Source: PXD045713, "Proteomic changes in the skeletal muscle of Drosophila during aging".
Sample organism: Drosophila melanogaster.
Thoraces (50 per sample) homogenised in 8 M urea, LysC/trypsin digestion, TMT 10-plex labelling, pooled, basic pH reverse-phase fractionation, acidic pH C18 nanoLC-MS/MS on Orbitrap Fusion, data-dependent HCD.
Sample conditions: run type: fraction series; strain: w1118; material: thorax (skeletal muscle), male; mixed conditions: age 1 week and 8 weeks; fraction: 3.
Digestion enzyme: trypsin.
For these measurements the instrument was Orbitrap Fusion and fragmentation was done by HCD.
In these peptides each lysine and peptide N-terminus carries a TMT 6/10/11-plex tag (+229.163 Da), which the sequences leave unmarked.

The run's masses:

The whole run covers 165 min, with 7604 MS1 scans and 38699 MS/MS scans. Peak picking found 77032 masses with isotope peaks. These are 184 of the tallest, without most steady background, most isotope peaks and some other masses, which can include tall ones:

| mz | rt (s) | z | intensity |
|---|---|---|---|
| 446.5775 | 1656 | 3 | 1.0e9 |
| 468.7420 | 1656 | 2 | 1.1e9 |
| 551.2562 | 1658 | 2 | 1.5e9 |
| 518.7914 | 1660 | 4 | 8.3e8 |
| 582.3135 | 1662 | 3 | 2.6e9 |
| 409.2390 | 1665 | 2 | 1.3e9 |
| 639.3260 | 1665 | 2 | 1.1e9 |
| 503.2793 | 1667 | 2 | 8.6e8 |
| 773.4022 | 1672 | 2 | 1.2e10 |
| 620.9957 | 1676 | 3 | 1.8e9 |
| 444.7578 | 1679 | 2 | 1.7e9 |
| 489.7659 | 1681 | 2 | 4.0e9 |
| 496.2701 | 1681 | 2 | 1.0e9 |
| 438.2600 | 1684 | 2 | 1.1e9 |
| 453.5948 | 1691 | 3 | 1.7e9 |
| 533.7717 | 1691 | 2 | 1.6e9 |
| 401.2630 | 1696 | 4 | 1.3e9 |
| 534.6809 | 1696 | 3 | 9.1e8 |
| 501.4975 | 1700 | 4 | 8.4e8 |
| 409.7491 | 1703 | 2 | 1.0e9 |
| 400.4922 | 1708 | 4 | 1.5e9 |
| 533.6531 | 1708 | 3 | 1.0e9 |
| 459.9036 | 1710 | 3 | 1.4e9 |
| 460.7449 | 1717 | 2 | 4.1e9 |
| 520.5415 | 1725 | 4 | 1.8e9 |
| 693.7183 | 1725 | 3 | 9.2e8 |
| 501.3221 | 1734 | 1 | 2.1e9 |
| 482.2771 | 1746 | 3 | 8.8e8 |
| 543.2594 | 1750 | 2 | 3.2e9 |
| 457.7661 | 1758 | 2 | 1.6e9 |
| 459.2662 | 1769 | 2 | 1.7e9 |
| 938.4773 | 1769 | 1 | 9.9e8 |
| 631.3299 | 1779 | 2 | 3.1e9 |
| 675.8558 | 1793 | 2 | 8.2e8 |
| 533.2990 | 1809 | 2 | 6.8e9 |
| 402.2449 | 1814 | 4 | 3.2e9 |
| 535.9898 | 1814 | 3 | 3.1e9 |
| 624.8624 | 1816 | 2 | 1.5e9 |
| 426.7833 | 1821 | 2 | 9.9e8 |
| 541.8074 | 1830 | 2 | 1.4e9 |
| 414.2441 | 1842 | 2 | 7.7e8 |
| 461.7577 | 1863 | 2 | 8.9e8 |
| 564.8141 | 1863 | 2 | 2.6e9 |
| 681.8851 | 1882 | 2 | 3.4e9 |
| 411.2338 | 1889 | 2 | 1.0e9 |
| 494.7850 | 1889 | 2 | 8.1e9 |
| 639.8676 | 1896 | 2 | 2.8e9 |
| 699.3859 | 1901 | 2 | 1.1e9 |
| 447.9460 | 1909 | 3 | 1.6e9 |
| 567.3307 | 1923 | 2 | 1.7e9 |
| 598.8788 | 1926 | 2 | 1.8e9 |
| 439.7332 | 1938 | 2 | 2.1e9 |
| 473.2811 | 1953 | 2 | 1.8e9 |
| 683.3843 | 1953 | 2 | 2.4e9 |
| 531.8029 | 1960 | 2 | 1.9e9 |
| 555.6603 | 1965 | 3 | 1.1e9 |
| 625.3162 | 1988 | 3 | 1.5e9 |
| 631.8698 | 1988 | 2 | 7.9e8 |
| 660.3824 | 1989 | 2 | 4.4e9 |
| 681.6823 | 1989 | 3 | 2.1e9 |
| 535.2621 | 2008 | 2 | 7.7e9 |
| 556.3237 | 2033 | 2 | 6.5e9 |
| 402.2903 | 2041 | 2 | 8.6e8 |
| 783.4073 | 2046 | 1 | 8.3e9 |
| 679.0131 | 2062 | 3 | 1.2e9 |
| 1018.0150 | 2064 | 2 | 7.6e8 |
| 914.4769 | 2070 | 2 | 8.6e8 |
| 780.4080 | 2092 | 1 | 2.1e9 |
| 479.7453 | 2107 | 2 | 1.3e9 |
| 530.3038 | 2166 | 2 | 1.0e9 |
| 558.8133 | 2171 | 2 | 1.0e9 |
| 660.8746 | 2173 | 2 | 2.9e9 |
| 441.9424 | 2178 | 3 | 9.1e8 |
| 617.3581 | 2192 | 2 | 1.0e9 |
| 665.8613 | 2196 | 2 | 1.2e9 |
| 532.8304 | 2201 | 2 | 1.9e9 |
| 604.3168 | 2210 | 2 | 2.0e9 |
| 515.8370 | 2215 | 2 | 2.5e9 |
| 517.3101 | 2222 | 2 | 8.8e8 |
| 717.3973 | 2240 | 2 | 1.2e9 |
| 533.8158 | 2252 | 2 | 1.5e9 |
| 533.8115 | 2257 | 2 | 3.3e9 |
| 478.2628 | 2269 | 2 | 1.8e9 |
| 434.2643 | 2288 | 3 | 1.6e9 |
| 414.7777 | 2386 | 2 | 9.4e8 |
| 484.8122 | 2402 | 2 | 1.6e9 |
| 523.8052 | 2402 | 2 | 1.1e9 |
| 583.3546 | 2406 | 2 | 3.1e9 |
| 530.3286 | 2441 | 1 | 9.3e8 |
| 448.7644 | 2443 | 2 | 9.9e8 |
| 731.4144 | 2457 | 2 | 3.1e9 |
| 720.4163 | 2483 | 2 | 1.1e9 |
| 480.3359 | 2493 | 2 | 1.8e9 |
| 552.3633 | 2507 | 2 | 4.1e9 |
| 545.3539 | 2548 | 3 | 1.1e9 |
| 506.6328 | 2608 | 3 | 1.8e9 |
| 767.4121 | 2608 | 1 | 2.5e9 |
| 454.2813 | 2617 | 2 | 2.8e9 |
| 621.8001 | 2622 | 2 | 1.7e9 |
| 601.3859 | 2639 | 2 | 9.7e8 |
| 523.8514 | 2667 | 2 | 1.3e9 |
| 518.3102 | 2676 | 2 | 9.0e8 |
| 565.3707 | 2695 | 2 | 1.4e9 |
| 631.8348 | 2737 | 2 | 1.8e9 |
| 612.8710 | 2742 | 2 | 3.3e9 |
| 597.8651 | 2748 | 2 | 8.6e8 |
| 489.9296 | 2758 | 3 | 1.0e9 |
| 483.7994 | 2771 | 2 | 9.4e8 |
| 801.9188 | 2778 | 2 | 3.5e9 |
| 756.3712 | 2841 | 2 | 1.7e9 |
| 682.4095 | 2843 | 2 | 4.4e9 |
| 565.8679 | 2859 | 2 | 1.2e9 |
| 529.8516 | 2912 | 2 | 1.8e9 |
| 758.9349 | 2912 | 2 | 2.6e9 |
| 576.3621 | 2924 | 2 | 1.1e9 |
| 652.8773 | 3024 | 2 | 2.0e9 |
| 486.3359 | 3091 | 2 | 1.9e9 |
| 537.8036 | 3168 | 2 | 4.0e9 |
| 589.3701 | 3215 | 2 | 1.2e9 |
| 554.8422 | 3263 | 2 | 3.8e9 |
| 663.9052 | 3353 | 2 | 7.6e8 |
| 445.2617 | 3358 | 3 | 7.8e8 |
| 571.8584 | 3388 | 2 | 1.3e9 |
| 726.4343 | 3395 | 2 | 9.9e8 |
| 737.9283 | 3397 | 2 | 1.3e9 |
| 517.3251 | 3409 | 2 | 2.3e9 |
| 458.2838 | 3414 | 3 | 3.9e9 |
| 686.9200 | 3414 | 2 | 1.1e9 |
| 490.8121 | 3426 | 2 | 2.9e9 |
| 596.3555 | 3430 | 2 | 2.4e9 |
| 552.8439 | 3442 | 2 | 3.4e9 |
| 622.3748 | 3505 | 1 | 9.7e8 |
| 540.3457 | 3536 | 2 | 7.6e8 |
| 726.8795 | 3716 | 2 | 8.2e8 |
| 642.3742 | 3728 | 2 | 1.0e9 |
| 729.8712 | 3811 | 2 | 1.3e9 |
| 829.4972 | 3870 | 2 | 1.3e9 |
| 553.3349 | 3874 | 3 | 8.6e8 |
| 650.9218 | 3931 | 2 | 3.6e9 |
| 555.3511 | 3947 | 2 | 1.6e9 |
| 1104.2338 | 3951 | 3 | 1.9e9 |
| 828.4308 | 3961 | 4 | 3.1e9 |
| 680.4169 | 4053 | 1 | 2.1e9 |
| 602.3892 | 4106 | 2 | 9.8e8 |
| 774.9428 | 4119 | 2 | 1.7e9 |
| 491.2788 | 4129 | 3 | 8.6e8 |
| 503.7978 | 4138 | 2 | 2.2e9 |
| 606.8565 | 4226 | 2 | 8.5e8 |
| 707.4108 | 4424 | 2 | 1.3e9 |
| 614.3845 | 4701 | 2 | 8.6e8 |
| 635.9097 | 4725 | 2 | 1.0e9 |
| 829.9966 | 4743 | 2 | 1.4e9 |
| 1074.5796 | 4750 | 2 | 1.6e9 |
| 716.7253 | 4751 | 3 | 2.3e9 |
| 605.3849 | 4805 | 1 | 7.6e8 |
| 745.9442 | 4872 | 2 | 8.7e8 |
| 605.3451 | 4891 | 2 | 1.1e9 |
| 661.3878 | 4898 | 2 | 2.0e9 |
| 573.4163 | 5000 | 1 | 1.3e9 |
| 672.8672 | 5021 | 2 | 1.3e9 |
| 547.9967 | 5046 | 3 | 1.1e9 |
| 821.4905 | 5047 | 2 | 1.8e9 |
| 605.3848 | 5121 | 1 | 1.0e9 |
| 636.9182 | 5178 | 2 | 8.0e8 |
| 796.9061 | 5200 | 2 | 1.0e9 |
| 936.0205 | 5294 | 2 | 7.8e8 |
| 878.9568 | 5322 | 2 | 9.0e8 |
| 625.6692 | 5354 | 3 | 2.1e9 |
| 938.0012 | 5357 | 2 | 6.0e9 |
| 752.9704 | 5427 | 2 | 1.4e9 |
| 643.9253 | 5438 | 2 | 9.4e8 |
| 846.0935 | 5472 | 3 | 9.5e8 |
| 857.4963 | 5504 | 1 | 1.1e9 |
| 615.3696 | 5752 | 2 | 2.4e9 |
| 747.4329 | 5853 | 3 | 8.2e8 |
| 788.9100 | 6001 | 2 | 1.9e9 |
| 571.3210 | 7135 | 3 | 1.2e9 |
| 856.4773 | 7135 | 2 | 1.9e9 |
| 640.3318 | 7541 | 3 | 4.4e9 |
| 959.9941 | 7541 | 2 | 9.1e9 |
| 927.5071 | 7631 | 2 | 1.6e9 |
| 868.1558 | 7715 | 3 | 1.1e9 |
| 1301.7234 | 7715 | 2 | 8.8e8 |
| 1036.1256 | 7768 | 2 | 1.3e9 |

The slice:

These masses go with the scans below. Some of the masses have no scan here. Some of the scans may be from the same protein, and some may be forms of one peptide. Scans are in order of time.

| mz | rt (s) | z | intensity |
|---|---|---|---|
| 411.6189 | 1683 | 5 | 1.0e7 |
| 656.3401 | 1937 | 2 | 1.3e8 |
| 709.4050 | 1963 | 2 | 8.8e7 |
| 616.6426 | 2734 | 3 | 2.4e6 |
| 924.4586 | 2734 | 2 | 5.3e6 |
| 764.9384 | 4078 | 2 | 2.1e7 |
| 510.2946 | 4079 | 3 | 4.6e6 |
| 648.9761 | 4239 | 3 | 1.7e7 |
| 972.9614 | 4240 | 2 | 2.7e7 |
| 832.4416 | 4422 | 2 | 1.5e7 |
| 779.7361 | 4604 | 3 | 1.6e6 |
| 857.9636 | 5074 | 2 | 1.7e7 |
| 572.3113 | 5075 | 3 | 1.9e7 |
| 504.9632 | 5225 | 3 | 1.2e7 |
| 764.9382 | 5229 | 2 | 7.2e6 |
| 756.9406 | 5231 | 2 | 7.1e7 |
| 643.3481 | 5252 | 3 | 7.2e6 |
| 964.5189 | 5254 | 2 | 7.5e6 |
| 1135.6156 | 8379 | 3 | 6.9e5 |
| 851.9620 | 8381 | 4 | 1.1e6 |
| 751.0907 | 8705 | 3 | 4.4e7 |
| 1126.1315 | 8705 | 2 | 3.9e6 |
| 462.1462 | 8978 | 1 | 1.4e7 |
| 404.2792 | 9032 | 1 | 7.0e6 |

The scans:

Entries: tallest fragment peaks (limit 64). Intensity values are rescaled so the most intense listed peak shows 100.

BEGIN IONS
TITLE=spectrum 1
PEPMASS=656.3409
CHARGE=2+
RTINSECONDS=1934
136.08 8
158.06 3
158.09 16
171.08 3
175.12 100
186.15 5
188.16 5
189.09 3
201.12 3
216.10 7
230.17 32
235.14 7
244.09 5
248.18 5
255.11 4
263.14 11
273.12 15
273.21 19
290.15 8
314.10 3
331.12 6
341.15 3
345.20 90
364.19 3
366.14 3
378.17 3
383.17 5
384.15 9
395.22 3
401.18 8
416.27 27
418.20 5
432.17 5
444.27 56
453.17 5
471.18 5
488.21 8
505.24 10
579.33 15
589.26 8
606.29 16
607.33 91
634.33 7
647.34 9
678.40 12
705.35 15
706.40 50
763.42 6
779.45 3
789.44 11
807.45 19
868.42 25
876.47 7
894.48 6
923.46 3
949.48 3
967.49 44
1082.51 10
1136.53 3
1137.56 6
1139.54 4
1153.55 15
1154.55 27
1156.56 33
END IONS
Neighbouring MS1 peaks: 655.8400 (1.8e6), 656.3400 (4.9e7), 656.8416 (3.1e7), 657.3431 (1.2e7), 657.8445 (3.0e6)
Peptide candidates:
- DVYVTSQDR (secure)
Ions assigned:
136.08: immonium Y
158.09: y1-17
171.08: int(TS-18)
175.12: y1
189.09: int(TS)
201.12: int(VT)
216.10: int(SQ)
230.17: cleaved tag
235.14: int(VY-28)
244.09: int(QD)
263.14: int(VY)
273.12: y2-17
290.15: y2
331.12: int(SQD)
345.20: b1
364.19: int(YVT)
401.18: y3-17
416.27: a2
418.20: y3
432.17: int(TSQD)
444.27: b2
488.21: y4-17
505.24: y4
579.33: a3
589.26: y5-17
606.29: y5
607.33: b3
647.34: prec-18^2
678.40: a4
705.35: y6
706.40: b4
779.45: a5
789.44: b5-18
807.45: b5
868.42: y7
876.47: b6-18
894.48: b6
949.48: y8-18
967.49: y8
1137.56: b8

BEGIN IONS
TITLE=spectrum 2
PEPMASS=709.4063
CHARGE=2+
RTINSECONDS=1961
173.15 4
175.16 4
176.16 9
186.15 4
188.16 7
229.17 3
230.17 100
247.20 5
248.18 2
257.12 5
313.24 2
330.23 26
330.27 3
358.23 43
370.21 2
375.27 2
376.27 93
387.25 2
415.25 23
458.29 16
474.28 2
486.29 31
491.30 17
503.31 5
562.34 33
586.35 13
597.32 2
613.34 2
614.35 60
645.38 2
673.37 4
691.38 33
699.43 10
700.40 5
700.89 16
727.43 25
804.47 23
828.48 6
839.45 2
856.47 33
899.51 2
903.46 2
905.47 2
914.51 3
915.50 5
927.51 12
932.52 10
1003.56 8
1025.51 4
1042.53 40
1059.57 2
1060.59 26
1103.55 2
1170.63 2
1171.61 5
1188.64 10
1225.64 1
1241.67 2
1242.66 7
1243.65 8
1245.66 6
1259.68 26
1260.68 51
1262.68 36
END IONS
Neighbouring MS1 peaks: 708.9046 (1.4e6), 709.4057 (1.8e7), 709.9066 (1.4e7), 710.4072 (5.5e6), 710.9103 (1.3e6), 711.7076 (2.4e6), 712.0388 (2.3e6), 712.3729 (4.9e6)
Peptide candidates:
- QGAQIEADK (secure)
Ions assigned:
230.17: cleaved tag
257.12: int(GAQ)
330.23: a1
358.23: b1
370.21: int(GAQI)
376.27: y1
387.25: a2
415.25: b2
458.29: a3
474.28: y2-17
486.29: b3
491.30: y2
562.34: y3
586.35: a4
597.32: b4-17
614.35: b4
673.37: y4-18
691.38: y4
699.43: a5
700.40: prec-18^2
700.89: prec-17^2
727.43: b5
804.47: y5
828.48: a6
839.45: b6-17
856.47: b6
899.51: a7
914.51: y6-18
915.50: y6-17
927.51: b7
932.52: y6
1003.56: y7
1025.51: b8-17
1042.53: b8
1060.59: y8

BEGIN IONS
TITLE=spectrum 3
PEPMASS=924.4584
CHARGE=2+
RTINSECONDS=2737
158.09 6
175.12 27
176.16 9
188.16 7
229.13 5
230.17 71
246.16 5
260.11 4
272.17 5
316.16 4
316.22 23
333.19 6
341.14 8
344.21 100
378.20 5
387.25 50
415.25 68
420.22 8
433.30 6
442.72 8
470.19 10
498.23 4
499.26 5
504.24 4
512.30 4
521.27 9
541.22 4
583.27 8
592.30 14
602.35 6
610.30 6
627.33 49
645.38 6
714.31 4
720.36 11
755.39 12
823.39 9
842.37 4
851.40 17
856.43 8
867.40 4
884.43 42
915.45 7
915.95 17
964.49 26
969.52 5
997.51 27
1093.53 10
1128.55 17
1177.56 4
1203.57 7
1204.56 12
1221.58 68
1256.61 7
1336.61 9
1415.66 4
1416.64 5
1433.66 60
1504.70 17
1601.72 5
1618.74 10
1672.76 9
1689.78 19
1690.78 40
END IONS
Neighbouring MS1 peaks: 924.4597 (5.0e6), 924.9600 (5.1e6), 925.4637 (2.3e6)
Peptide candidates:
- NAPDQELMQATSSAR (secure)
Ions assigned:
158.09: y1-17
175.12: y1
229.13: y2-17
230.17: cleaved tag
246.16: y2
260.11: int(MQ)
316.16: y3-17
316.22: a1
333.19: y3
341.14: int(PDQ)
344.21: b1
387.25: a2
415.25: b2
420.22: y4
470.19: int(PDQE)
504.24: y5-17
512.30: b3
521.27: y5
583.27: int(PDQEL)
592.30: y6
610.30: b4-17
627.33: b4
714.31: int(PDQELM)
720.36: y7
755.39: b5
851.40: y8
856.43: a6
867.40: b6-17
884.43: b6
915.45: prec-18^2
915.95: prec-17^2
964.49: y9
969.52: a7
997.51: b7
1093.53: y10
1128.55: b8
1203.57: y11-18
1204.56: y11-17
1221.58: y11
1256.61: b9
1336.61: y12
1415.66: y13-18
1416.64: y13-17
1433.66: y13
1504.70: y14

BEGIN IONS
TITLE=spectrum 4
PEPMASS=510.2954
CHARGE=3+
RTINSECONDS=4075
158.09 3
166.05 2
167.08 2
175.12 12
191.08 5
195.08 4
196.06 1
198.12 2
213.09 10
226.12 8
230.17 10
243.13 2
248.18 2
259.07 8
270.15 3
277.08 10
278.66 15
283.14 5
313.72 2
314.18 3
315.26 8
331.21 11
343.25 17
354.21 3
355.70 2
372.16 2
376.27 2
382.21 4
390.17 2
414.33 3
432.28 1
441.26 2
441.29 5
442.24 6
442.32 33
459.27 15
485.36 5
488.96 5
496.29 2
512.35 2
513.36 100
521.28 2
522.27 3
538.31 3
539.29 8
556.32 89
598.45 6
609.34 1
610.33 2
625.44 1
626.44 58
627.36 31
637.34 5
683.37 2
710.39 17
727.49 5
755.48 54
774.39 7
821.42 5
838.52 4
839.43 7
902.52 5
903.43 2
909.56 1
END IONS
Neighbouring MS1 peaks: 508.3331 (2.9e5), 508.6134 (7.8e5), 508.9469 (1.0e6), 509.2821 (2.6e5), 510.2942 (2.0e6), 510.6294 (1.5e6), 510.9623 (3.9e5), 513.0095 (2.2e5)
Peptide candidates:
- IVALEM[Oxidation]APQGVR (secure)
Ions assigned:
158.09: y1-17
175.12: y1
198.12: int(PQ-28)
226.12: int(PQ)
230.17: cleaved tag
243.13: int(LE)
259.07: int(EM[Oxidation]-18)
270.15: y5-17^2
277.08: int(EM[Oxidation])
278.66: y5^2
283.14: int(PQG)
314.18: y6^2
315.26: a1
331.21: y3
343.25: b1
372.16: int(LEM[Oxidation]-18)
382.21: int(PQGV)
390.17: int(LEM[Oxidation])
414.33: a2
441.26: y4-18
442.24: y4-17
442.32: b2
459.27: y4
485.36: a3
488.96: prec-64^3
513.36: b3
539.29: y5-17
556.32: y5
598.45: a4
610.33: y6-17
626.44: b4
627.36: y6
710.39: y7-64
727.49: a5
755.48: b5
774.39: y7
838.52: b6-64
839.43: y8-64
902.52: b6
903.43: y8
909.56: b7-64

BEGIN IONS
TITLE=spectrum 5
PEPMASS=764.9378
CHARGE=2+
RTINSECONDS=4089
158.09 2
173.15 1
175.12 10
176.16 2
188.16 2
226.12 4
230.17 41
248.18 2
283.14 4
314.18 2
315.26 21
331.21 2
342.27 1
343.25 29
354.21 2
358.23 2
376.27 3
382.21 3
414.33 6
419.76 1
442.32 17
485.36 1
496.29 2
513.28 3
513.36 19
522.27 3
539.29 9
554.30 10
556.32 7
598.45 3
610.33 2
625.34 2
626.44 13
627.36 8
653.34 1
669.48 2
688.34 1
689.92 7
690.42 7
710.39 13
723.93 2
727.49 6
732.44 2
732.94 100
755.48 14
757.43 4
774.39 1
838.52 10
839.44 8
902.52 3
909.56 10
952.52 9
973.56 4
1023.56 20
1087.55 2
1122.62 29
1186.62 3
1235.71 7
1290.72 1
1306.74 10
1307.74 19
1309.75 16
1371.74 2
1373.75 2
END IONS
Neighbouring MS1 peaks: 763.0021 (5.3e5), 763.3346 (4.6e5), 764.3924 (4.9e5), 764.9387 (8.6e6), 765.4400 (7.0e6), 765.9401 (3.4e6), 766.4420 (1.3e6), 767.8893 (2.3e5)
Same neutral mass as scan 4, in a different charge state and at about the same time. The peaks in common include scan 4's b5, b6, y1, y3, y5, y6, y6^2 and y7.
Peptide candidates:
- IVALEM[Oxidation]APQGVR (secure)
Ions assigned:
158.09: y1-17
175.12: y1
230.17: cleaved tag
283.14: int(PQG)
314.18: y6^2
315.26: a1
331.21: y3
343.25: b1
382.21: int(PQGV)
414.33: a2
442.32: b2
485.36: a3
513.36: b3
539.29: y5-17
556.32: y5
598.45: a4
610.33: y6-17
626.44: b4
627.36: y6
710.39: y7-64
727.49: a5
732.94: prec-64^2
755.48: b5
774.39: y7
838.52: b6-64
839.44: y8-64
902.52: b6
909.56: b7-64
952.52: y9-64
973.56: b7
1023.56: y10-64
1087.55: y10
1122.62: y11-64
1186.62: y11

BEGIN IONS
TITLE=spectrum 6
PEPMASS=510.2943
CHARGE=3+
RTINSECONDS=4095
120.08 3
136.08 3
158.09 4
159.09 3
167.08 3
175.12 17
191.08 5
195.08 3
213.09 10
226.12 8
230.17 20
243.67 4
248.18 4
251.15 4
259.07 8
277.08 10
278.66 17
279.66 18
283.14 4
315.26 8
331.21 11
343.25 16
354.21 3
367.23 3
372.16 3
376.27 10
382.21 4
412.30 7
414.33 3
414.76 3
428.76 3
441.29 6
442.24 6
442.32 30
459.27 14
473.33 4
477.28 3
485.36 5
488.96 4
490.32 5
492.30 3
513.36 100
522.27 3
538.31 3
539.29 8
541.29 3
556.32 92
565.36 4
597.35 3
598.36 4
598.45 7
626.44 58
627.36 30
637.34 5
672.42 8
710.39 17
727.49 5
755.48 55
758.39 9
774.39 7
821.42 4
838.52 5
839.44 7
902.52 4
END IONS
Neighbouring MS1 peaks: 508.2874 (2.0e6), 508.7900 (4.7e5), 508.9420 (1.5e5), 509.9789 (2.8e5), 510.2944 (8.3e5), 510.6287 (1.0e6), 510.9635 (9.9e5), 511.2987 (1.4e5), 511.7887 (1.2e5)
Same neutral mass as scan 5, in a different charge state and at about the same time. Shared peaks include that scan's b4, b5, b6, y1, y3, y5, y6 and y7.
Peptide candidates:
- IVALEM[Oxidation]APQGVR (secure)
Ions assigned:
158.09: y1-17
175.12: y1
226.12: int(PQ)
230.17: cleaved tag
259.07: int(EM[Oxidation]-18)
277.08: int(EM[Oxidation])
278.66: y5^2
283.14: int(PQG)
315.26: a1
331.21: y3
343.25: b1
382.21: int(PQGV)
414.33: a2
442.24: y4-17
442.32: b2
459.27: y4
485.36: a3
488.96: prec-64^3
513.36: b3
539.29: y5-17
556.32: y5
598.45: a4
626.44: b4
627.36: y6
710.39: y7-64
727.49: a5
755.48: b5
774.39: y7
838.52: b6-64
839.44: y8-64
902.52: b6

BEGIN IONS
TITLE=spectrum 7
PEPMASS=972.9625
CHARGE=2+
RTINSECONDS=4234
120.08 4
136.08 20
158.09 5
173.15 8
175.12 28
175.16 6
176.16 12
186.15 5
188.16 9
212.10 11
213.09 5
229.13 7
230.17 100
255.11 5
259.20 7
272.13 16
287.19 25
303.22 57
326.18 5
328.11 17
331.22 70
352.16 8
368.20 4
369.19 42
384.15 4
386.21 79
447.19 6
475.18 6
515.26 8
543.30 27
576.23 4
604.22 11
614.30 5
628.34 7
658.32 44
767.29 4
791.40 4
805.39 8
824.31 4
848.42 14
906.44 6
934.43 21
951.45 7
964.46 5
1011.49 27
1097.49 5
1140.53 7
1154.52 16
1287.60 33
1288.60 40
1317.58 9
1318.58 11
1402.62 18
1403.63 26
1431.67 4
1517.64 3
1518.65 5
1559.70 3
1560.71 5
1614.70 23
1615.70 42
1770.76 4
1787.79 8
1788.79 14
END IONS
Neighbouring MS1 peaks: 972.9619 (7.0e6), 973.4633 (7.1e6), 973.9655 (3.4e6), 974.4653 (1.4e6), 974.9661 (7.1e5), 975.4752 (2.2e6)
Peptide candidates:
- TPDDFEYGYLEPNR (secure)
Ions assigned:
120.08: immonium F
136.08: immonium Y
158.09: y1-17
175.12: y1
212.10: int(PN)
213.09: int(PD)
230.17: cleaved tag
272.13: y2-17
303.22: a1
328.11: int(PDD)
331.22: b1
368.20: y3-18
369.19: y3-17
384.15: int(YGY)
386.21: y3
475.18: int(PDDF)
515.26: y4
543.30: b3
604.22: int(PDDFE)
628.34: y5
658.32: b4
767.29: int(PDDFEY)
791.40: y6
805.39: b5
848.42: y7
906.44: a6
934.43: b6
964.46: prec-17^2
1011.49: y8
1097.49: b7
1140.53: y9
1154.52: b8
1287.60: y10
1288.60: y10 M+1
1317.58: b9
1318.58: b9 M+1
1402.62: y11
1403.63: y11 M+1
1517.64: y12
1518.65: y12 M+1
1559.70: b11
1560.71: b11 M+1
1614.70: y13
1615.70: y13 M+1

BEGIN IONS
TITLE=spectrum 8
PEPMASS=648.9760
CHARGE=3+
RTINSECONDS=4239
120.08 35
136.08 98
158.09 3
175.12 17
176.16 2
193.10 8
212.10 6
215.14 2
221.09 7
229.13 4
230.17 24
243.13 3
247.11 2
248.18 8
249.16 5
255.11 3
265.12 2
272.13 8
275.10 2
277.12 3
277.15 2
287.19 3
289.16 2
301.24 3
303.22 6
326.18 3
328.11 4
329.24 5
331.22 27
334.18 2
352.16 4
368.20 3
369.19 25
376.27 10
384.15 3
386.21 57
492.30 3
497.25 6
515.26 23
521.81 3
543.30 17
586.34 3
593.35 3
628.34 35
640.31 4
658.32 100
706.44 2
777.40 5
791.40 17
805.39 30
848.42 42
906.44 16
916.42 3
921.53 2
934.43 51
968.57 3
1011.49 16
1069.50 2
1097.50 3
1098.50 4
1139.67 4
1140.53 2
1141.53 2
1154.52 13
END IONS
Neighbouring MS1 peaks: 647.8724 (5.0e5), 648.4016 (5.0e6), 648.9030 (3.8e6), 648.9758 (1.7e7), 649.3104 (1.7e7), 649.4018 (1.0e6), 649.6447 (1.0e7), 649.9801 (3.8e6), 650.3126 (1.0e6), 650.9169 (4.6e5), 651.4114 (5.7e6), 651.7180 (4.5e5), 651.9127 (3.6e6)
Same neutral mass as scan 7, in a different charge state and at about the same time. Recurring here: scan 7's y1, y3, y4, y5, y6, y7, y8 and y9.
Peptide candidates:
- TPDDFEYGYLEPNR (secure)
Ions assigned:
120.08: immonium F
136.08: immonium Y
158.09: y1-17
175.12: y1
193.10: int(YG-28)
212.10: int(PN)
215.14: int(LE-28)
221.09: int(YG)
230.17: cleaved tag
243.13: int(LE)
249.16: int(YL-28)
272.13: y2-17
277.12: int(FE)
277.15: int(YL)
289.16: y2
303.22: a1
328.11: int(PDD)
331.22: b1
334.18: int(GYL)
368.20: y3-18
369.19: y3-17
384.15: int(YGY)
386.21: y3
497.25: y4-18
515.26: y4
543.30: b3
628.34: y5
640.31: b4-18
658.32: b4
777.40: a5
791.40: y6
805.39: b5
848.42: y7
906.44: a6
916.42: b6-18
934.43: b6
1011.49: y8
1069.50: a7
1097.50: b7
1098.50: b7 M+1
1140.53: y9
1141.53: y9 M+1
1154.52: b8

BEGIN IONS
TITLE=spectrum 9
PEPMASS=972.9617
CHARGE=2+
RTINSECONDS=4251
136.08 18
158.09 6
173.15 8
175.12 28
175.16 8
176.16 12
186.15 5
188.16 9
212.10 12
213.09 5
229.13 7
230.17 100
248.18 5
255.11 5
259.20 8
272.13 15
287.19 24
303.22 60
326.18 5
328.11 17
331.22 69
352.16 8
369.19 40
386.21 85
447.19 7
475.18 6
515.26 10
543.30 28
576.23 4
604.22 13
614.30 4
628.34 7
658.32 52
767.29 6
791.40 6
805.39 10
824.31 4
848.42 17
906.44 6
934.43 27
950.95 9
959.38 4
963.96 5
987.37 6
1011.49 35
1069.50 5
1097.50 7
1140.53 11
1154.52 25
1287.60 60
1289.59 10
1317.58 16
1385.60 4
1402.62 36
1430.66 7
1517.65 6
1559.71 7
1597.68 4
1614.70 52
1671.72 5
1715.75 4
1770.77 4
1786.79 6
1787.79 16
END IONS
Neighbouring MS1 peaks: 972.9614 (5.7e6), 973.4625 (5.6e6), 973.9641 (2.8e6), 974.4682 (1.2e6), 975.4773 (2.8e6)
Same precursor as scan 7 and at about the same time. The peaks in common include scan 7's y6, y7, y8, y9, y10, y11, y12 and y13.
Peptide candidates:
- TPDDFEYGYLEPNR (secure)
Ions assigned:
136.08: immonium Y
158.09: y1-17
175.12: y1
212.10: int(PN)
213.09: int(PD)
230.17: cleaved tag
272.13: y2-17
303.22: a1
328.11: int(PDD)
331.22: b1
369.19: y3-17
386.21: y3
475.18: int(PDDF)
515.26: y4
543.30: b3
604.22: int(PDDFE)
628.34: y5
658.32: b4
767.29: int(PDDFEY)
791.40: y6
805.39: b5
848.42: y7
906.44: a6
934.43: b6
963.96: prec-18^2
1011.49: y8
1069.50: a7
1097.50: b7
1140.53: y9
1154.52: b8
1287.60: y10
1289.59: a9
1317.58: b9
1385.60: y11-17
1402.62: y11
1430.66: b10
1517.65: y12
1559.71: b11
1597.68: y13-17
1614.70: y13

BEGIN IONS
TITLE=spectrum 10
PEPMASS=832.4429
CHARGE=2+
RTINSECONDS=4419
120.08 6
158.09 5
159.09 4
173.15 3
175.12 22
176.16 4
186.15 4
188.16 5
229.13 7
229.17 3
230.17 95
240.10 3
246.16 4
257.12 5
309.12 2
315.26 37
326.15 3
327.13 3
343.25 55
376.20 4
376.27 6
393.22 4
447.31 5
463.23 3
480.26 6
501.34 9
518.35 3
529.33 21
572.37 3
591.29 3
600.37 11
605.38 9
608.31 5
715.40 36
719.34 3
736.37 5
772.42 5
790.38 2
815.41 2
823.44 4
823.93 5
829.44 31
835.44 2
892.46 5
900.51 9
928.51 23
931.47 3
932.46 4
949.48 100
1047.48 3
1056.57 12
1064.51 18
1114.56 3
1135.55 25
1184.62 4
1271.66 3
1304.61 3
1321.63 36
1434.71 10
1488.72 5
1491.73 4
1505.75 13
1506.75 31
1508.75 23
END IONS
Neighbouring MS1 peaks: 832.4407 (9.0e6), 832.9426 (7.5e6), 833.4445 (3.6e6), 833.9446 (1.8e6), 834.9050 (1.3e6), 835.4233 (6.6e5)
Peptide candidates:
- LWADGGVQQSFAR (secure)
Ions assigned:
120.08: immonium F
158.09: y1-17
159.09: immonium W
175.12: y1
229.13: y2-17
230.17: cleaved tag
246.16: y2
257.12: int(QQ)
315.26: a1
343.25: b1
376.20: y3-17
393.22: y3
463.23: y4-17
480.26: y4
501.34: a2
529.33: b2
572.37: a3
591.29: y5-17
600.37: b3
608.31: y5
715.40: b4
719.34: y6-17
736.37: y6
772.42: b5
823.44: prec-18^2
823.93: prec-17^2
829.44: b6
835.44: y7
892.46: y8
900.51: a7
928.51: b7
931.47: y9-18
932.46: y9-17
949.48: y9
1047.48: y10-17
1056.57: b8
1064.51: y10
1135.55: y11
1184.62: b9
1271.66: b10
1304.61: y12-17
1321.63: y12

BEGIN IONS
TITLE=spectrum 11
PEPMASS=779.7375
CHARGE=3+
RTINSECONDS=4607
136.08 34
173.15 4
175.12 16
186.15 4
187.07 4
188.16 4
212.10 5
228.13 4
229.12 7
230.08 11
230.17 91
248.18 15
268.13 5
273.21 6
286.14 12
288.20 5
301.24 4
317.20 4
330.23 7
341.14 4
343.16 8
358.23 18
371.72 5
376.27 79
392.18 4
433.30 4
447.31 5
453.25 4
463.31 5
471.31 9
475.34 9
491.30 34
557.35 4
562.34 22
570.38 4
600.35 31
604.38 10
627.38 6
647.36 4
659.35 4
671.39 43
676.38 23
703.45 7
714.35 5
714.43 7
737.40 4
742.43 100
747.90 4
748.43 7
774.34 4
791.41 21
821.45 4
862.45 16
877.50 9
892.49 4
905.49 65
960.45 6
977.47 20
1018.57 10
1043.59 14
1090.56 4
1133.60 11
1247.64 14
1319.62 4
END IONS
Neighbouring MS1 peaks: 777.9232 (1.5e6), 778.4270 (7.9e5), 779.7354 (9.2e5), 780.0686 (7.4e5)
Peptide candidates:
- QLEAAYIDGGLDADNADK (secure)
Ions assigned:
136.08: immonium Y
187.07: int(DA)
228.13: int(GGL)
229.12: int(ID)
230.08: int(DN)
230.17: cleaved tag
286.14: int(IDG)
330.23: a1
343.16: int(IDGG)
358.23: b1
376.27: y1
392.18: int(YID)
471.31: b2
491.30: y2
562.34: y3
600.35: b3
659.35: y4-17
671.39: b4
676.38: y4
714.43: a5
742.43: b5
791.41: y5
862.45: y6
877.50: a6
905.49: b6
960.45: y7-17
977.47: y7
1018.57: b7
1090.56: y8
1133.60: b8
1247.64: b10
1319.62: y11

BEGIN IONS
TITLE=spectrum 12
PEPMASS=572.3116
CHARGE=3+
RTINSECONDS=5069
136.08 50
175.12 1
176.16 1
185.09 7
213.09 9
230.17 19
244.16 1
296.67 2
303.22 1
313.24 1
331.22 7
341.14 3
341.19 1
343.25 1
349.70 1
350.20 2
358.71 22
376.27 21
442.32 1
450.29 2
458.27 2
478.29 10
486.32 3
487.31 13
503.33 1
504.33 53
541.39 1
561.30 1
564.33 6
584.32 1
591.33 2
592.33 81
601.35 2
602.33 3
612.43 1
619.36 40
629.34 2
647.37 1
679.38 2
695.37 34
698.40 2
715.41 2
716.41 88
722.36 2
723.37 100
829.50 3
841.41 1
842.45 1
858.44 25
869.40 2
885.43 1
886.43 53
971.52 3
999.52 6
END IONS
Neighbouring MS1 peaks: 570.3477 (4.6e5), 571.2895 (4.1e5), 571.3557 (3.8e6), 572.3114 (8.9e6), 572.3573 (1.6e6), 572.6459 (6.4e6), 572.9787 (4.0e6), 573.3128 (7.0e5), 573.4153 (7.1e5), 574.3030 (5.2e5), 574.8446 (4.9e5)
Peptide candidates:
- TFNMYIPDQK (secure)
Ions assigned:
136.08: immonium Y
185.09: int(PD-28)
213.09: int(PD)
230.17: cleaved tag
244.16: y2-17^2
303.22: a1
331.22: b1
341.14: int(PDQ)
349.70: y4-18^2
350.20: y4-17^2
358.71: y4^2
376.27: y1
450.29: a2
478.29: b2
486.32: y2-18
487.31: y2-17
504.33: y2
564.33: a3
592.33: b3
601.35: y3-18
602.33: y3-17
619.36: y3
695.37: a4
698.40: y4-18
716.41: y4
723.37: b4
829.50: y5
858.44: a5
869.40: b5-17
886.43: b5
971.52: a6
999.52: b6

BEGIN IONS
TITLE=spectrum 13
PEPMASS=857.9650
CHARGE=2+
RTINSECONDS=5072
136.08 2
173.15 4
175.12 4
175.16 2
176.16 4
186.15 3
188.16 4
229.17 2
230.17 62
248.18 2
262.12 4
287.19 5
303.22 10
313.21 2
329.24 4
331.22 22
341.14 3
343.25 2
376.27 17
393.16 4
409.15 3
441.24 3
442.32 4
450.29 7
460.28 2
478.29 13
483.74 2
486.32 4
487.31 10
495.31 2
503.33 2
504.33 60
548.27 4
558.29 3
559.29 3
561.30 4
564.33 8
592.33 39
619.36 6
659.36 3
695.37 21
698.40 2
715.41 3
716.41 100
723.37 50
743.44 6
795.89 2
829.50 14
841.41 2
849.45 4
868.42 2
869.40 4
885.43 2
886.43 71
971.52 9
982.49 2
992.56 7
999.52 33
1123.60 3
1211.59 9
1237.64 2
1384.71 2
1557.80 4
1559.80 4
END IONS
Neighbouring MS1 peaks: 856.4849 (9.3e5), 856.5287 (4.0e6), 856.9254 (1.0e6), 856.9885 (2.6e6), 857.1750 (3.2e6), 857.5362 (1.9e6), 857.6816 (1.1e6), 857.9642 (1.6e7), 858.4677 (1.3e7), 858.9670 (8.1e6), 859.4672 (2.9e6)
Same neutral mass as scan 12, at another charge and at about the same time. The peaks in common include scan 12's b4, b5, b6, y1, y2, y3, y4 and y5.
Peptide candidates:
- TFNMYIPDQK (secure)
Ions assigned:
136.08: immonium Y
230.17: cleaved tag
262.12: int(FN)
303.22: a1
331.22: b1
341.14: int(PDQ)
376.27: y1
393.16: int(FNM)
409.15: int(NMY)
450.29: a2
460.28: b2-18
478.29: b2
486.32: y2-18
487.31: y2-17
504.33: y2
564.33: a3
592.33: b3
619.36: y3
695.37: a4
698.40: y4-18
716.41: y4
723.37: b4
829.50: y5
849.45: prec-17^2
868.42: b5-18
869.40: b5-17
886.43: b5
971.52: a6
982.49: b6-17
992.56: y6
999.52: b6
1123.60: y7
1211.59: b8
1237.64: y8
1384.71: y9

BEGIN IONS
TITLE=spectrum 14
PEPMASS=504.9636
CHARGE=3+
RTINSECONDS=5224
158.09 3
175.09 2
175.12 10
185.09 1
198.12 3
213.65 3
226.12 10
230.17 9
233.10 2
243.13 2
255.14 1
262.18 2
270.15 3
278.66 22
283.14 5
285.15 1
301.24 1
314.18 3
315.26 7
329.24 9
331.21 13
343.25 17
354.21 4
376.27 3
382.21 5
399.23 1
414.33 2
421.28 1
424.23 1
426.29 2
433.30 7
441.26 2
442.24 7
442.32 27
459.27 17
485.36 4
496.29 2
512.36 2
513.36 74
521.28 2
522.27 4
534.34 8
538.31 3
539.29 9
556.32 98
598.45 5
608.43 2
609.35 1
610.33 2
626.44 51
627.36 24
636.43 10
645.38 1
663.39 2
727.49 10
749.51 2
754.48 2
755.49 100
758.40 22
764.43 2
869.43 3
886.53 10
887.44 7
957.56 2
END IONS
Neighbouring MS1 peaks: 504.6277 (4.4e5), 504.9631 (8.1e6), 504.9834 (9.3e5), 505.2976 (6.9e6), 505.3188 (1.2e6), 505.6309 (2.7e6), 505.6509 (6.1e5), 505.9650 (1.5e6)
Against scan 5, this peptide measures about 15.99 Da lighter. The peaks in common include scan 5's b3, b4, b5, y1, y3, y5, y6 and y6^2. Moved by the same mass: that scan's b6 to 886.53, b7 to 957.56, y7 to 758.40.
Peptide candidates:
- IVALEMAPQGVR (secure)
Ions assigned:
158.09: y1-17
175.12: y1
198.12: int(PQ-28)
226.12: int(PQ)
230.17: cleaved tag
243.13: int(LE)
270.15: y5-17^2
278.66: y5^2
283.14: int(PQG)
285.15: int(QGV)
314.18: y6^2
315.26: a1
331.21: y3
343.25: b1
382.21: int(PQGV)
414.33: a2
441.26: y4-18
442.24: y4-17
442.32: b2
459.27: y4
485.36: a3
513.36: b3
539.29: y5-17
556.32: y5
598.45: a4
608.43: b4-18
610.33: y6-17
626.44: b4
627.36: y6
727.49: a5
755.49: b5
758.40: y7
869.43: y8-18
886.53: b6
887.44: y8
957.56: b7

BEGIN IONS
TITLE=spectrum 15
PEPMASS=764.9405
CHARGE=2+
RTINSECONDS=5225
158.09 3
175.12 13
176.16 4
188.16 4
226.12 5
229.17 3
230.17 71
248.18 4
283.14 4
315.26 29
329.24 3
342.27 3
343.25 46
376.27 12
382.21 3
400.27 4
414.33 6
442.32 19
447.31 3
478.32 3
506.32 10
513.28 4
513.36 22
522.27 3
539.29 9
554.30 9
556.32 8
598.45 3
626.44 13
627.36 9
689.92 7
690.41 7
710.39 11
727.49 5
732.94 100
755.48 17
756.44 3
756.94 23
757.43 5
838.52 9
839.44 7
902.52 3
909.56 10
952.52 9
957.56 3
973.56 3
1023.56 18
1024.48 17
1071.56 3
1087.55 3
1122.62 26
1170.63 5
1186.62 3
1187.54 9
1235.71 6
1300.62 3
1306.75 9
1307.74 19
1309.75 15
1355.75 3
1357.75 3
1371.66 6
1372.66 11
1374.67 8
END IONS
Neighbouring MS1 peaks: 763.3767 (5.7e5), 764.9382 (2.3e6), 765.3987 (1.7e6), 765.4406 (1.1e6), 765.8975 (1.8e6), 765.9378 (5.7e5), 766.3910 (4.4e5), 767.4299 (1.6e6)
The same neutral mass as scan 4, at another charge, but 19 min later. The peaks in common include that scan's b2, b3, b4, b5, b6, y1, y5 and y6.
Peptide candidates:
- IVALEM[Oxidation]APQGVR (secure)
Ions assigned:
158.09: y1-17
175.12: y1
230.17: cleaved tag
283.14: int(PQG)
315.26: a1
343.25: b1
382.21: int(PQGV)
414.33: a2
442.32: b2
513.36: b3
539.29: y5-17
556.32: y5
598.45: a4
626.44: b4
627.36: y6
710.39: y7-64
727.49: a5
732.94: prec-64^2
755.48: b5
838.52: b6-64
839.44: y8-64
902.52: b6
909.56: b7-64
952.52: y9-64
973.56: b7
1023.56: y10-64
1087.55: y10
1122.62: y11-64
1186.62: y11

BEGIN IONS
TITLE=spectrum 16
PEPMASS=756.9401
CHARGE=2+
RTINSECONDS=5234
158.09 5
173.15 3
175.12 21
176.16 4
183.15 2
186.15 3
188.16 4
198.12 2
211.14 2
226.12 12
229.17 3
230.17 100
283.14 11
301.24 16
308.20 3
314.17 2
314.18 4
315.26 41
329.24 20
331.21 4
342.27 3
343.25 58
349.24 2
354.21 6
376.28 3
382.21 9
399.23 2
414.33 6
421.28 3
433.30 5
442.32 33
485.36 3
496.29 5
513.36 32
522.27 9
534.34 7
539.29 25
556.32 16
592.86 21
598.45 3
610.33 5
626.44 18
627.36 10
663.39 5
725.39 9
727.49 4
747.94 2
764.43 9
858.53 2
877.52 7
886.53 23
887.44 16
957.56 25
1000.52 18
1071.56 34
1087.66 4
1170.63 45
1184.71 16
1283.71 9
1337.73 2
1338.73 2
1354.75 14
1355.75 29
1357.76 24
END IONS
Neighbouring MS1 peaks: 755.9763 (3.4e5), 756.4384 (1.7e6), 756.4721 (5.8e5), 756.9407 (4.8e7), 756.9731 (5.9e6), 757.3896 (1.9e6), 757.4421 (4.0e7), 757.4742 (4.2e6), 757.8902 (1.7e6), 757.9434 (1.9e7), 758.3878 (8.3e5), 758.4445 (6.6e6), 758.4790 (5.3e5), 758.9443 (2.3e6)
Same neutral mass as scan 14, in a different charge state and at about the same time. Recurring here: that scan's b6, b7, y1, y3, y5, y6, y6^2 and y8.
Peptide candidates:
- IVALEMAPQGVR (secure)
Ions assigned:
158.09: y1-17
175.12: y1
198.12: int(PQ-28)
226.12: int(PQ)
230.17: cleaved tag
283.14: int(PQG)
314.17: int(ALE)
314.18: y6^2
315.26: a1
331.21: y3
343.25: b1
382.21: int(PQGV)
414.33: a2
442.32: b2
485.36: a3
513.36: b3
539.29: y5-17
556.32: y5
598.45: a4
610.33: y6-17
626.44: b4
627.36: y6
747.94: prec-18^2
858.53: a6
886.53: b6
887.44: y8
957.56: b7
1000.52: y9
1071.56: y10
1170.63: y11

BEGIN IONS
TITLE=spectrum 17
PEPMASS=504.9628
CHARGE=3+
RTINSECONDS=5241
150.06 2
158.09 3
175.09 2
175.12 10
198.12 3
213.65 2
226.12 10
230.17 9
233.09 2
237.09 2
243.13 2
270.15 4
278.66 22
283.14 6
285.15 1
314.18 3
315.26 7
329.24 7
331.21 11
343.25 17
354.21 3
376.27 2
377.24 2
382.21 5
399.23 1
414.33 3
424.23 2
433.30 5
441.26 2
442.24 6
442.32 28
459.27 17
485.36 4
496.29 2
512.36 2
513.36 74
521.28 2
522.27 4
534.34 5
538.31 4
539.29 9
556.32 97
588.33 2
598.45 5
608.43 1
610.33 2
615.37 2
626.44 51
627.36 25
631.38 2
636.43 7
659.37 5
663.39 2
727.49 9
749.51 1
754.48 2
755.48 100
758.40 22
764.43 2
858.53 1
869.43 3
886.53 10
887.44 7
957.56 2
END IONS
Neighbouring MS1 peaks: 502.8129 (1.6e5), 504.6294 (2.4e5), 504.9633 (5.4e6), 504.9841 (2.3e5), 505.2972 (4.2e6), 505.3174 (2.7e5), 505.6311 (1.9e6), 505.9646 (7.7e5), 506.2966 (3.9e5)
The same neutral mass as scan 16, at another charge and at about the same time. Recurring here: that scan's b6, b7, y1, y3, y5, y6, y6^2 and y8.
Peptide candidates:
- IVALEMAPQGVR (secure)
Ions assigned:
158.09: y1-17
175.12: y1
198.12: int(PQ-28)
226.12: int(PQ)
230.17: cleaved tag
243.13: int(LE)
270.15: y5-17^2
278.66: y5^2
283.14: int(PQG)
285.15: int(QGV)
314.18: y6^2
315.26: a1
331.21: y3
343.25: b1
382.21: int(PQGV)
414.33: a2
441.26: y4-18
442.24: y4-17
442.32: b2
459.27: y4
485.36: a3
513.36: b3
539.29: y5-17
556.32: y5
598.45: a4
608.43: b4-18
610.33: y6-17
626.44: b4
627.36: y6
727.49: a5
755.48: b5
758.40: y7
858.53: a6
869.43: y8-18
886.53: b6
887.44: y8
957.56: b7

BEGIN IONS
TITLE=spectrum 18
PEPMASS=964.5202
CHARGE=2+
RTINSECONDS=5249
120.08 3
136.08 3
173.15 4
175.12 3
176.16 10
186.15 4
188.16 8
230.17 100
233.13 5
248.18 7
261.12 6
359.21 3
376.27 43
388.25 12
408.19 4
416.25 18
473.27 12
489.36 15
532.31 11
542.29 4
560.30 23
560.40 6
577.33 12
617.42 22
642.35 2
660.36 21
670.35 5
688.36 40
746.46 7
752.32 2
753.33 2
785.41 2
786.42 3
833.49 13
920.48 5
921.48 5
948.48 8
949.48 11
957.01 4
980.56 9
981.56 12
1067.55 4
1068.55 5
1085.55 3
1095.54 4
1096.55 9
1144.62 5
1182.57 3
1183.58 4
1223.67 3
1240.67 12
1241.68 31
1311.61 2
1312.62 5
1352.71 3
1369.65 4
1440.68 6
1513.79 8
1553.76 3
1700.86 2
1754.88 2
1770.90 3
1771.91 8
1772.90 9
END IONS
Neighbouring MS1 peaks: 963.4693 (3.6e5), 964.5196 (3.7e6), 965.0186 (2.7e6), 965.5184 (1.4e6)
Peptide candidates:
- WGSQPYFSEGALK (secure)
Ions assigned:
120.08: immonium F
136.08: immonium Y
230.17: cleaved tag
233.13: int(PY-28)
261.12: int(PY)
376.27: y1
388.25: a1
408.19: int(PYF)
416.25: b1
473.27: b2
489.36: y2
532.31: a3
542.29: b3-18
560.30: b3
560.40: y3
617.42: y4
660.36: a4
670.35: b4-18
688.36: b4
746.46: y5
785.41: b5
833.49: y6
920.48: a6
921.48: a6 M+1
948.48: b6
980.56: y7
1067.55: a7
1095.54: b7
1182.57: b8
1240.67: y9
1311.61: b9

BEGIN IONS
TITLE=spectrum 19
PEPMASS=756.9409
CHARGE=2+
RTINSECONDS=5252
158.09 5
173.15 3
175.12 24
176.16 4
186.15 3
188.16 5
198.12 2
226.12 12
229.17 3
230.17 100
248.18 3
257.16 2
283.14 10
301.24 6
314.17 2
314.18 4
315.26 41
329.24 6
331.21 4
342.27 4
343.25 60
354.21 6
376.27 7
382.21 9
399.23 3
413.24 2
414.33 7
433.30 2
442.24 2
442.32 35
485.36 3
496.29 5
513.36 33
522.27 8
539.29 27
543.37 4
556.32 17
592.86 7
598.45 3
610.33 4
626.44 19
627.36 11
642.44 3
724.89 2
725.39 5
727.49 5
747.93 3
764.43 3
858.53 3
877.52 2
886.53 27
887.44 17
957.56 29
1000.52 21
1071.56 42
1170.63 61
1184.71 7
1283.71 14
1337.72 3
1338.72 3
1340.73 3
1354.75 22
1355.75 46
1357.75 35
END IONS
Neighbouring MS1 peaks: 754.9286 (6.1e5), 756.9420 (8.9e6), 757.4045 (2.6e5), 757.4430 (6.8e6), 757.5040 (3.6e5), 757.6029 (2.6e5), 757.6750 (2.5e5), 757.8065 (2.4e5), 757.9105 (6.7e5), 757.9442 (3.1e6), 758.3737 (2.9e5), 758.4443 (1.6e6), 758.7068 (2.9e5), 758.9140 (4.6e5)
Same neutral mass as scan 17, in a different charge state and at about the same time. Recurring here: scan 17's b6, b7, y1, y3, y5, y6, y6^2 and y8.
Peptide candidates:
- IVALEMAPQGVR (secure)
Ions assigned:
158.09: y1-17
175.12: y1
198.12: int(PQ-28)
226.12: int(PQ)
230.17: cleaved tag
257.16: y2-17
283.14: int(PQG)
314.17: int(ALE)
314.18: y6^2
315.26: a1
331.21: y3
343.25: b1
382.21: int(PQGV)
413.24: int(VALE)
414.33: a2
442.24: y4-17
442.32: b2
485.36: a3
513.36: b3
539.29: y5-17
556.32: y5
598.45: a4
610.33: y6-17
626.44: b4
627.36: y6
747.93: prec-18^2
858.53: a6
886.53: b6
887.44: y8
957.56: b7
1000.52: y9
1071.56: y10
1170.63: y11

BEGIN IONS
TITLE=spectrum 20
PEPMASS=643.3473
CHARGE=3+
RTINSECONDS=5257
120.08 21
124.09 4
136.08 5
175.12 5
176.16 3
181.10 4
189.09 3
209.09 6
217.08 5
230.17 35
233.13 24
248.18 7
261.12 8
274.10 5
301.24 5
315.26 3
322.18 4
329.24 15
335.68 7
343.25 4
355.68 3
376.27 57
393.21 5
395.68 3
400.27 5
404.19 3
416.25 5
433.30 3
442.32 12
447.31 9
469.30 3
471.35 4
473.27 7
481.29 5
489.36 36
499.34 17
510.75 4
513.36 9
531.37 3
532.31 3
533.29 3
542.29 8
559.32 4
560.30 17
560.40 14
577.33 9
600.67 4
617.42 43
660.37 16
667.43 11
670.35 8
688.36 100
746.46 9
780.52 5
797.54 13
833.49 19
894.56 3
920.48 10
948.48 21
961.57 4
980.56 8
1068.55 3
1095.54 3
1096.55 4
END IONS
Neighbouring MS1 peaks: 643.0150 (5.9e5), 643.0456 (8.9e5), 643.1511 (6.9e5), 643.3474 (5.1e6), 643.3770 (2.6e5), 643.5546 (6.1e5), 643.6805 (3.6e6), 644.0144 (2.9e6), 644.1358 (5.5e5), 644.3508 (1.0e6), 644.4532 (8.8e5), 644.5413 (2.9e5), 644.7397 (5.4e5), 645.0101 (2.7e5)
The same neutral mass as scan 18, at another charge and at about the same time. Shared peaks include scan 18's b7, y1, y2, y3, y4, y5, y6 and y7.
Peptide candidates:
- WGSQPYFSEGALK (secure)
Ions assigned:
120.08: immonium F
136.08: immonium Y
189.09: int(SE-28)
217.08: int(SE)
230.17: cleaved tag
233.13: int(PY-28)
261.12: int(PY)
274.10: int(SEG)
376.27: y1
416.25: b1
471.35: y2-18
473.27: b2
489.36: y2
532.31: a3
542.29: b3-18
560.30: b3
560.40: y3
617.42: y4
660.37: a4
670.35: b4-18
688.36: b4
746.46: y5
833.49: y6
920.48: a6
948.48: b6
980.56: y7
1095.54: b7
1096.55: b7 M+1

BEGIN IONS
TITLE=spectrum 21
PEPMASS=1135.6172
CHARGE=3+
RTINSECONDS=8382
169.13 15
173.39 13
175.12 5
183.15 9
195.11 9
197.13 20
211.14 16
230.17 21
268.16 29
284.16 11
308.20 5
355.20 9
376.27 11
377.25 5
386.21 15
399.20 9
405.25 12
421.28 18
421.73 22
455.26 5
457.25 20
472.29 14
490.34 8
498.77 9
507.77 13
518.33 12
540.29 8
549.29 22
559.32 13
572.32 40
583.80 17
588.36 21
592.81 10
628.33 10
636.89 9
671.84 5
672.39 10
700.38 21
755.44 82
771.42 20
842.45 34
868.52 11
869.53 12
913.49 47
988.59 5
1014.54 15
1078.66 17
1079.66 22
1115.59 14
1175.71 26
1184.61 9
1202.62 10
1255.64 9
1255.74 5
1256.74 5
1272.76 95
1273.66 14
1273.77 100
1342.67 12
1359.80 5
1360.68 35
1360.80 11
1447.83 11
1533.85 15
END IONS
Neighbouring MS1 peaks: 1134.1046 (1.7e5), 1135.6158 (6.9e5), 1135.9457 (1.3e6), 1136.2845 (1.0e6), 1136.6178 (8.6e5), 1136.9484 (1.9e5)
Peptide candidates:
- GIGDGAAAATTSASPVAMLSSSPPPLLPVSPLSR (secure)
Ions assigned:
169.13: int(PV-28)
175.12: y1
183.15: int(PL-28)
195.11: int(PP)
197.13: int(PV)
211.14: int(PL)
230.17: cleaved tag
268.16: int(PVA)
284.16: int(SPV)
308.20: int(PPL)
355.20: int(ASPV)
399.20: int(PVAM)
405.25: int(PPPL)
421.28: int(PPLL)
455.26: y4-17
472.29: y4
518.33: int(PPPLL)
559.32: y5
572.32: b4
588.36: y11^2
636.89: y12^2
672.39: a6
700.38: b6
755.44: y7
771.42: b7
842.45: b8
868.52: y8
869.53: y8 M+1
913.49: b9
1014.54: b10
1078.66: y10
1079.66: y10 M+1
1115.59: b11
1175.71: y11
1184.61: b12-18
1202.62: b12
1255.64: b13-18
1255.74: y12-17
1256.74: y12-17 M+1
1272.76: y12
1273.66: b13
1273.77: y12 M+1
1342.67: b14-18
1359.80: y13
1360.68: b14
1533.85: y15

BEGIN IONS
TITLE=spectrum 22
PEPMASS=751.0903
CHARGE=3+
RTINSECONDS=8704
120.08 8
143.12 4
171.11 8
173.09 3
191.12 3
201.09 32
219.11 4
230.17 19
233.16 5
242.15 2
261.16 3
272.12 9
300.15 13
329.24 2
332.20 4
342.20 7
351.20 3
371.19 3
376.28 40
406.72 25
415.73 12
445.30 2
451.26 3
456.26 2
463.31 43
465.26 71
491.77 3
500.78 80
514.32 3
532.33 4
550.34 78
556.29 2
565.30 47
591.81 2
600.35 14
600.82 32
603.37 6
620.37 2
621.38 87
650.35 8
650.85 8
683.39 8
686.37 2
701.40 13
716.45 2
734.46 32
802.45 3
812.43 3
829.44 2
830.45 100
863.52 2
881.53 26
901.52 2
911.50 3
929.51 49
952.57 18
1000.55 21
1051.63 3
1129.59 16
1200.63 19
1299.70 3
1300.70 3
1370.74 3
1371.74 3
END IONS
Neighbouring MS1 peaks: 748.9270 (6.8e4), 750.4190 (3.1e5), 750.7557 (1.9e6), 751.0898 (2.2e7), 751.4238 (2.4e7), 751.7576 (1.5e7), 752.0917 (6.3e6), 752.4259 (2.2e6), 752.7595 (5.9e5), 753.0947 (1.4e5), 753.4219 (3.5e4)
Peptide candidates:
- VGDVTEVAEAVAFLASSK (secure)
Ions assigned:
120.08: immonium F
143.12: int(VA-28)
171.11: int(VA)
173.09: int(AE-28)
191.12: int(AF-28)
201.09: int(AE)
219.11: int(AF)
230.17: cleaved tag
233.16: int(FL-28)
242.15: int(AVA)
261.16: int(FL)
272.12: int(GDV)
300.15: int(EVA)
329.24: b1
332.20: int(AFL)
371.19: int(VAEA)
376.28: y1
445.30: y2-18
463.31: y2
532.33: y3-18
550.34: y3
600.35: b4
603.37: y4-18
621.38: y4
683.39: b5-18
701.40: b5
716.45: y5-18
734.46: y5
802.45: a6
812.43: b6-18
830.45: b6
863.52: y6-18
881.53: y6
901.52: a7
911.50: b7-18
929.51: b7
952.57: y7
1000.55: b8
1051.63: y8
1129.59: b9
1200.63: b10
1299.70: b11
1300.70: b11 M+1
1370.74: b12
1371.74: b12 M+1

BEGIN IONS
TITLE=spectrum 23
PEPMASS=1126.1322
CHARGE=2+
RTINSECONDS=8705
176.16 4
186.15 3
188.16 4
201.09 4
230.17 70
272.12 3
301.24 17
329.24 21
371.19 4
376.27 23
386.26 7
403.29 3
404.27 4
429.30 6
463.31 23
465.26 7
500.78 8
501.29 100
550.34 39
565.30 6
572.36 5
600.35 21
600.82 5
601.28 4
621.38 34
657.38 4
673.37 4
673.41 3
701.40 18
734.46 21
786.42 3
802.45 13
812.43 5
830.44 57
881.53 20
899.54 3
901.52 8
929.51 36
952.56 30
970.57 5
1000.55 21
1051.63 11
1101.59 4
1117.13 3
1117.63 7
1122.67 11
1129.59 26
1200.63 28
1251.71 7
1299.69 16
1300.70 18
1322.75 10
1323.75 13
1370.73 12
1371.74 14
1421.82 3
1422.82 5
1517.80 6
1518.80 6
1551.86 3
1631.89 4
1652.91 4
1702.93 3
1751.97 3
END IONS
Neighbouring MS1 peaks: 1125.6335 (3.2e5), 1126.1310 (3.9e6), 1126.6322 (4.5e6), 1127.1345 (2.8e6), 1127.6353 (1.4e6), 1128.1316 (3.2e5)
Same neutral mass as scan 22, at another charge and at about the same time. The peaks in common include scan 22's y1, y2, y3, y4, y5, y6, y7 and y8.
Peptide candidates:
- VGDVTEVAEAVAFLASSK (secure)
Ions assigned:
201.09: int(AE)
230.17: cleaved tag
272.12: int(GDV)
301.24: a1
329.24: b1
371.19: int(VAEA)
376.27: y1
386.26: b2
463.31: y2
501.29: b3
550.34: y3
572.36: a4
600.35: b4
621.38: y4
673.41: a5
701.40: b5
734.46: y5
802.45: a6
812.43: b6-18
830.44: b6
881.53: y6
901.52: a7
929.51: b7
952.56: y7
1000.55: b8
1051.63: y8
1101.59: a9
1117.13: prec-18^2
1117.63: prec-17^2
1122.67: y9
1129.59: b9
1200.63: b10
1251.71: y10
1299.69: b11
1300.70: b11 M+1
1322.75: y11
1323.75: y11 M+1
1370.73: b12
1371.74: b12 M+1
1421.82: y12
1517.80: b13
1518.80: b13 M+1

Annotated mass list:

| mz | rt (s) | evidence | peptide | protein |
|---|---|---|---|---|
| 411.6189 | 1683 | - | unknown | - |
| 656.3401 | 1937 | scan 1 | DVYVTSQDR | NdufAF4 |
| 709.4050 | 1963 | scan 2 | QGAQIEADK | Gart |
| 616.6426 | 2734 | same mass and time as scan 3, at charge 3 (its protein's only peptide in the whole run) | NAPDQELMQATSSAR | RE57120p (Q7JZ62) (rests on one peptide) |
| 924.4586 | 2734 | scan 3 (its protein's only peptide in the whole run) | NAPDQELMQATSSAR | RE57120p (Q7JZ62) (rests on one peptide) |
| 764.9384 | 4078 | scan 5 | IVALEM[Oxidation]APQGVR | RH05486p (Q5BII6) |
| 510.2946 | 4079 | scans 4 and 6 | IVALEM[Oxidation]APQGVR | RH05486p (Q5BII6) |
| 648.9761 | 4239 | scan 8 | TPDDFEYGYLEPNR | NdufAF4 |
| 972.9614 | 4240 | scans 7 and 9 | TPDDFEYGYLEPNR | NdufAF4 |
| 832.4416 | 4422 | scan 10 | LWADGGVQQSFAR | Galphai |
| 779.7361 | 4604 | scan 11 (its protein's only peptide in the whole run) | QLEAAYIDGGLDADNADK | SD06908p (Q8T3T8) (rests on one peptide) |
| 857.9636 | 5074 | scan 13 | TFNMYIPDQK | NdufAF4 |
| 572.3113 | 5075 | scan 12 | TFNMYIPDQK | NdufAF4 |
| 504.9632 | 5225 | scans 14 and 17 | IVALEMAPQGVR | RH05486p (Q5BII6) |
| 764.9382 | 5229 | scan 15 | IVALEM[Oxidation]APQGVR | RH05486p (Q5BII6) |
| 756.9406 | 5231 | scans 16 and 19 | IVALEMAPQGVR | RH05486p (Q5BII6) |
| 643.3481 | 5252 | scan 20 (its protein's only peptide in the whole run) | WGSQPYFSEGALK | cold (rests on one peptide) |
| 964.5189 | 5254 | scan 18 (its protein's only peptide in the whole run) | WGSQPYFSEGALK | cold (rests on one peptide) |
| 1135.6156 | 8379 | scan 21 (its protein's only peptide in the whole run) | GIGDGAAAATTSASPVAMLSSSPPPLLPVSPLSR | Vps26 (rests on one peptide) |
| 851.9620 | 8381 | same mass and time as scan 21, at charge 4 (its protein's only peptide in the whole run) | GIGDGAAAATTSASPVAMLSSSPPPLLPVSPLSR | Vps26 (rests on one peptide) |
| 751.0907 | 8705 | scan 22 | VGDVTEVAEAVAFLASSK | RH05486p (Q5BII6) |
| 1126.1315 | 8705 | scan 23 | VGDVTEVAEAVAFLASSK | RH05486p (Q5BII6) |
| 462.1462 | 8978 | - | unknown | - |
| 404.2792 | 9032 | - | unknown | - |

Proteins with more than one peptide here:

- Scans 1, 7, 8, 9, 12 and 13: 3 peptides of NADH dehydrogenase [ubiquinone] 1 alpha subcomplex assembly factor 4 (NdufAF4, Q9VH39). These scans cover residues 70-78, 107-120 and 170-179 of its 203 residues.
- Scans 4, 5, 6, 14, 15, 16, 17, 19, 22 and 23: 2 peptides of RH05486p (CG3699, Q5BII6). These scans cover residues 166-177 and 217-234 of its 255 residues.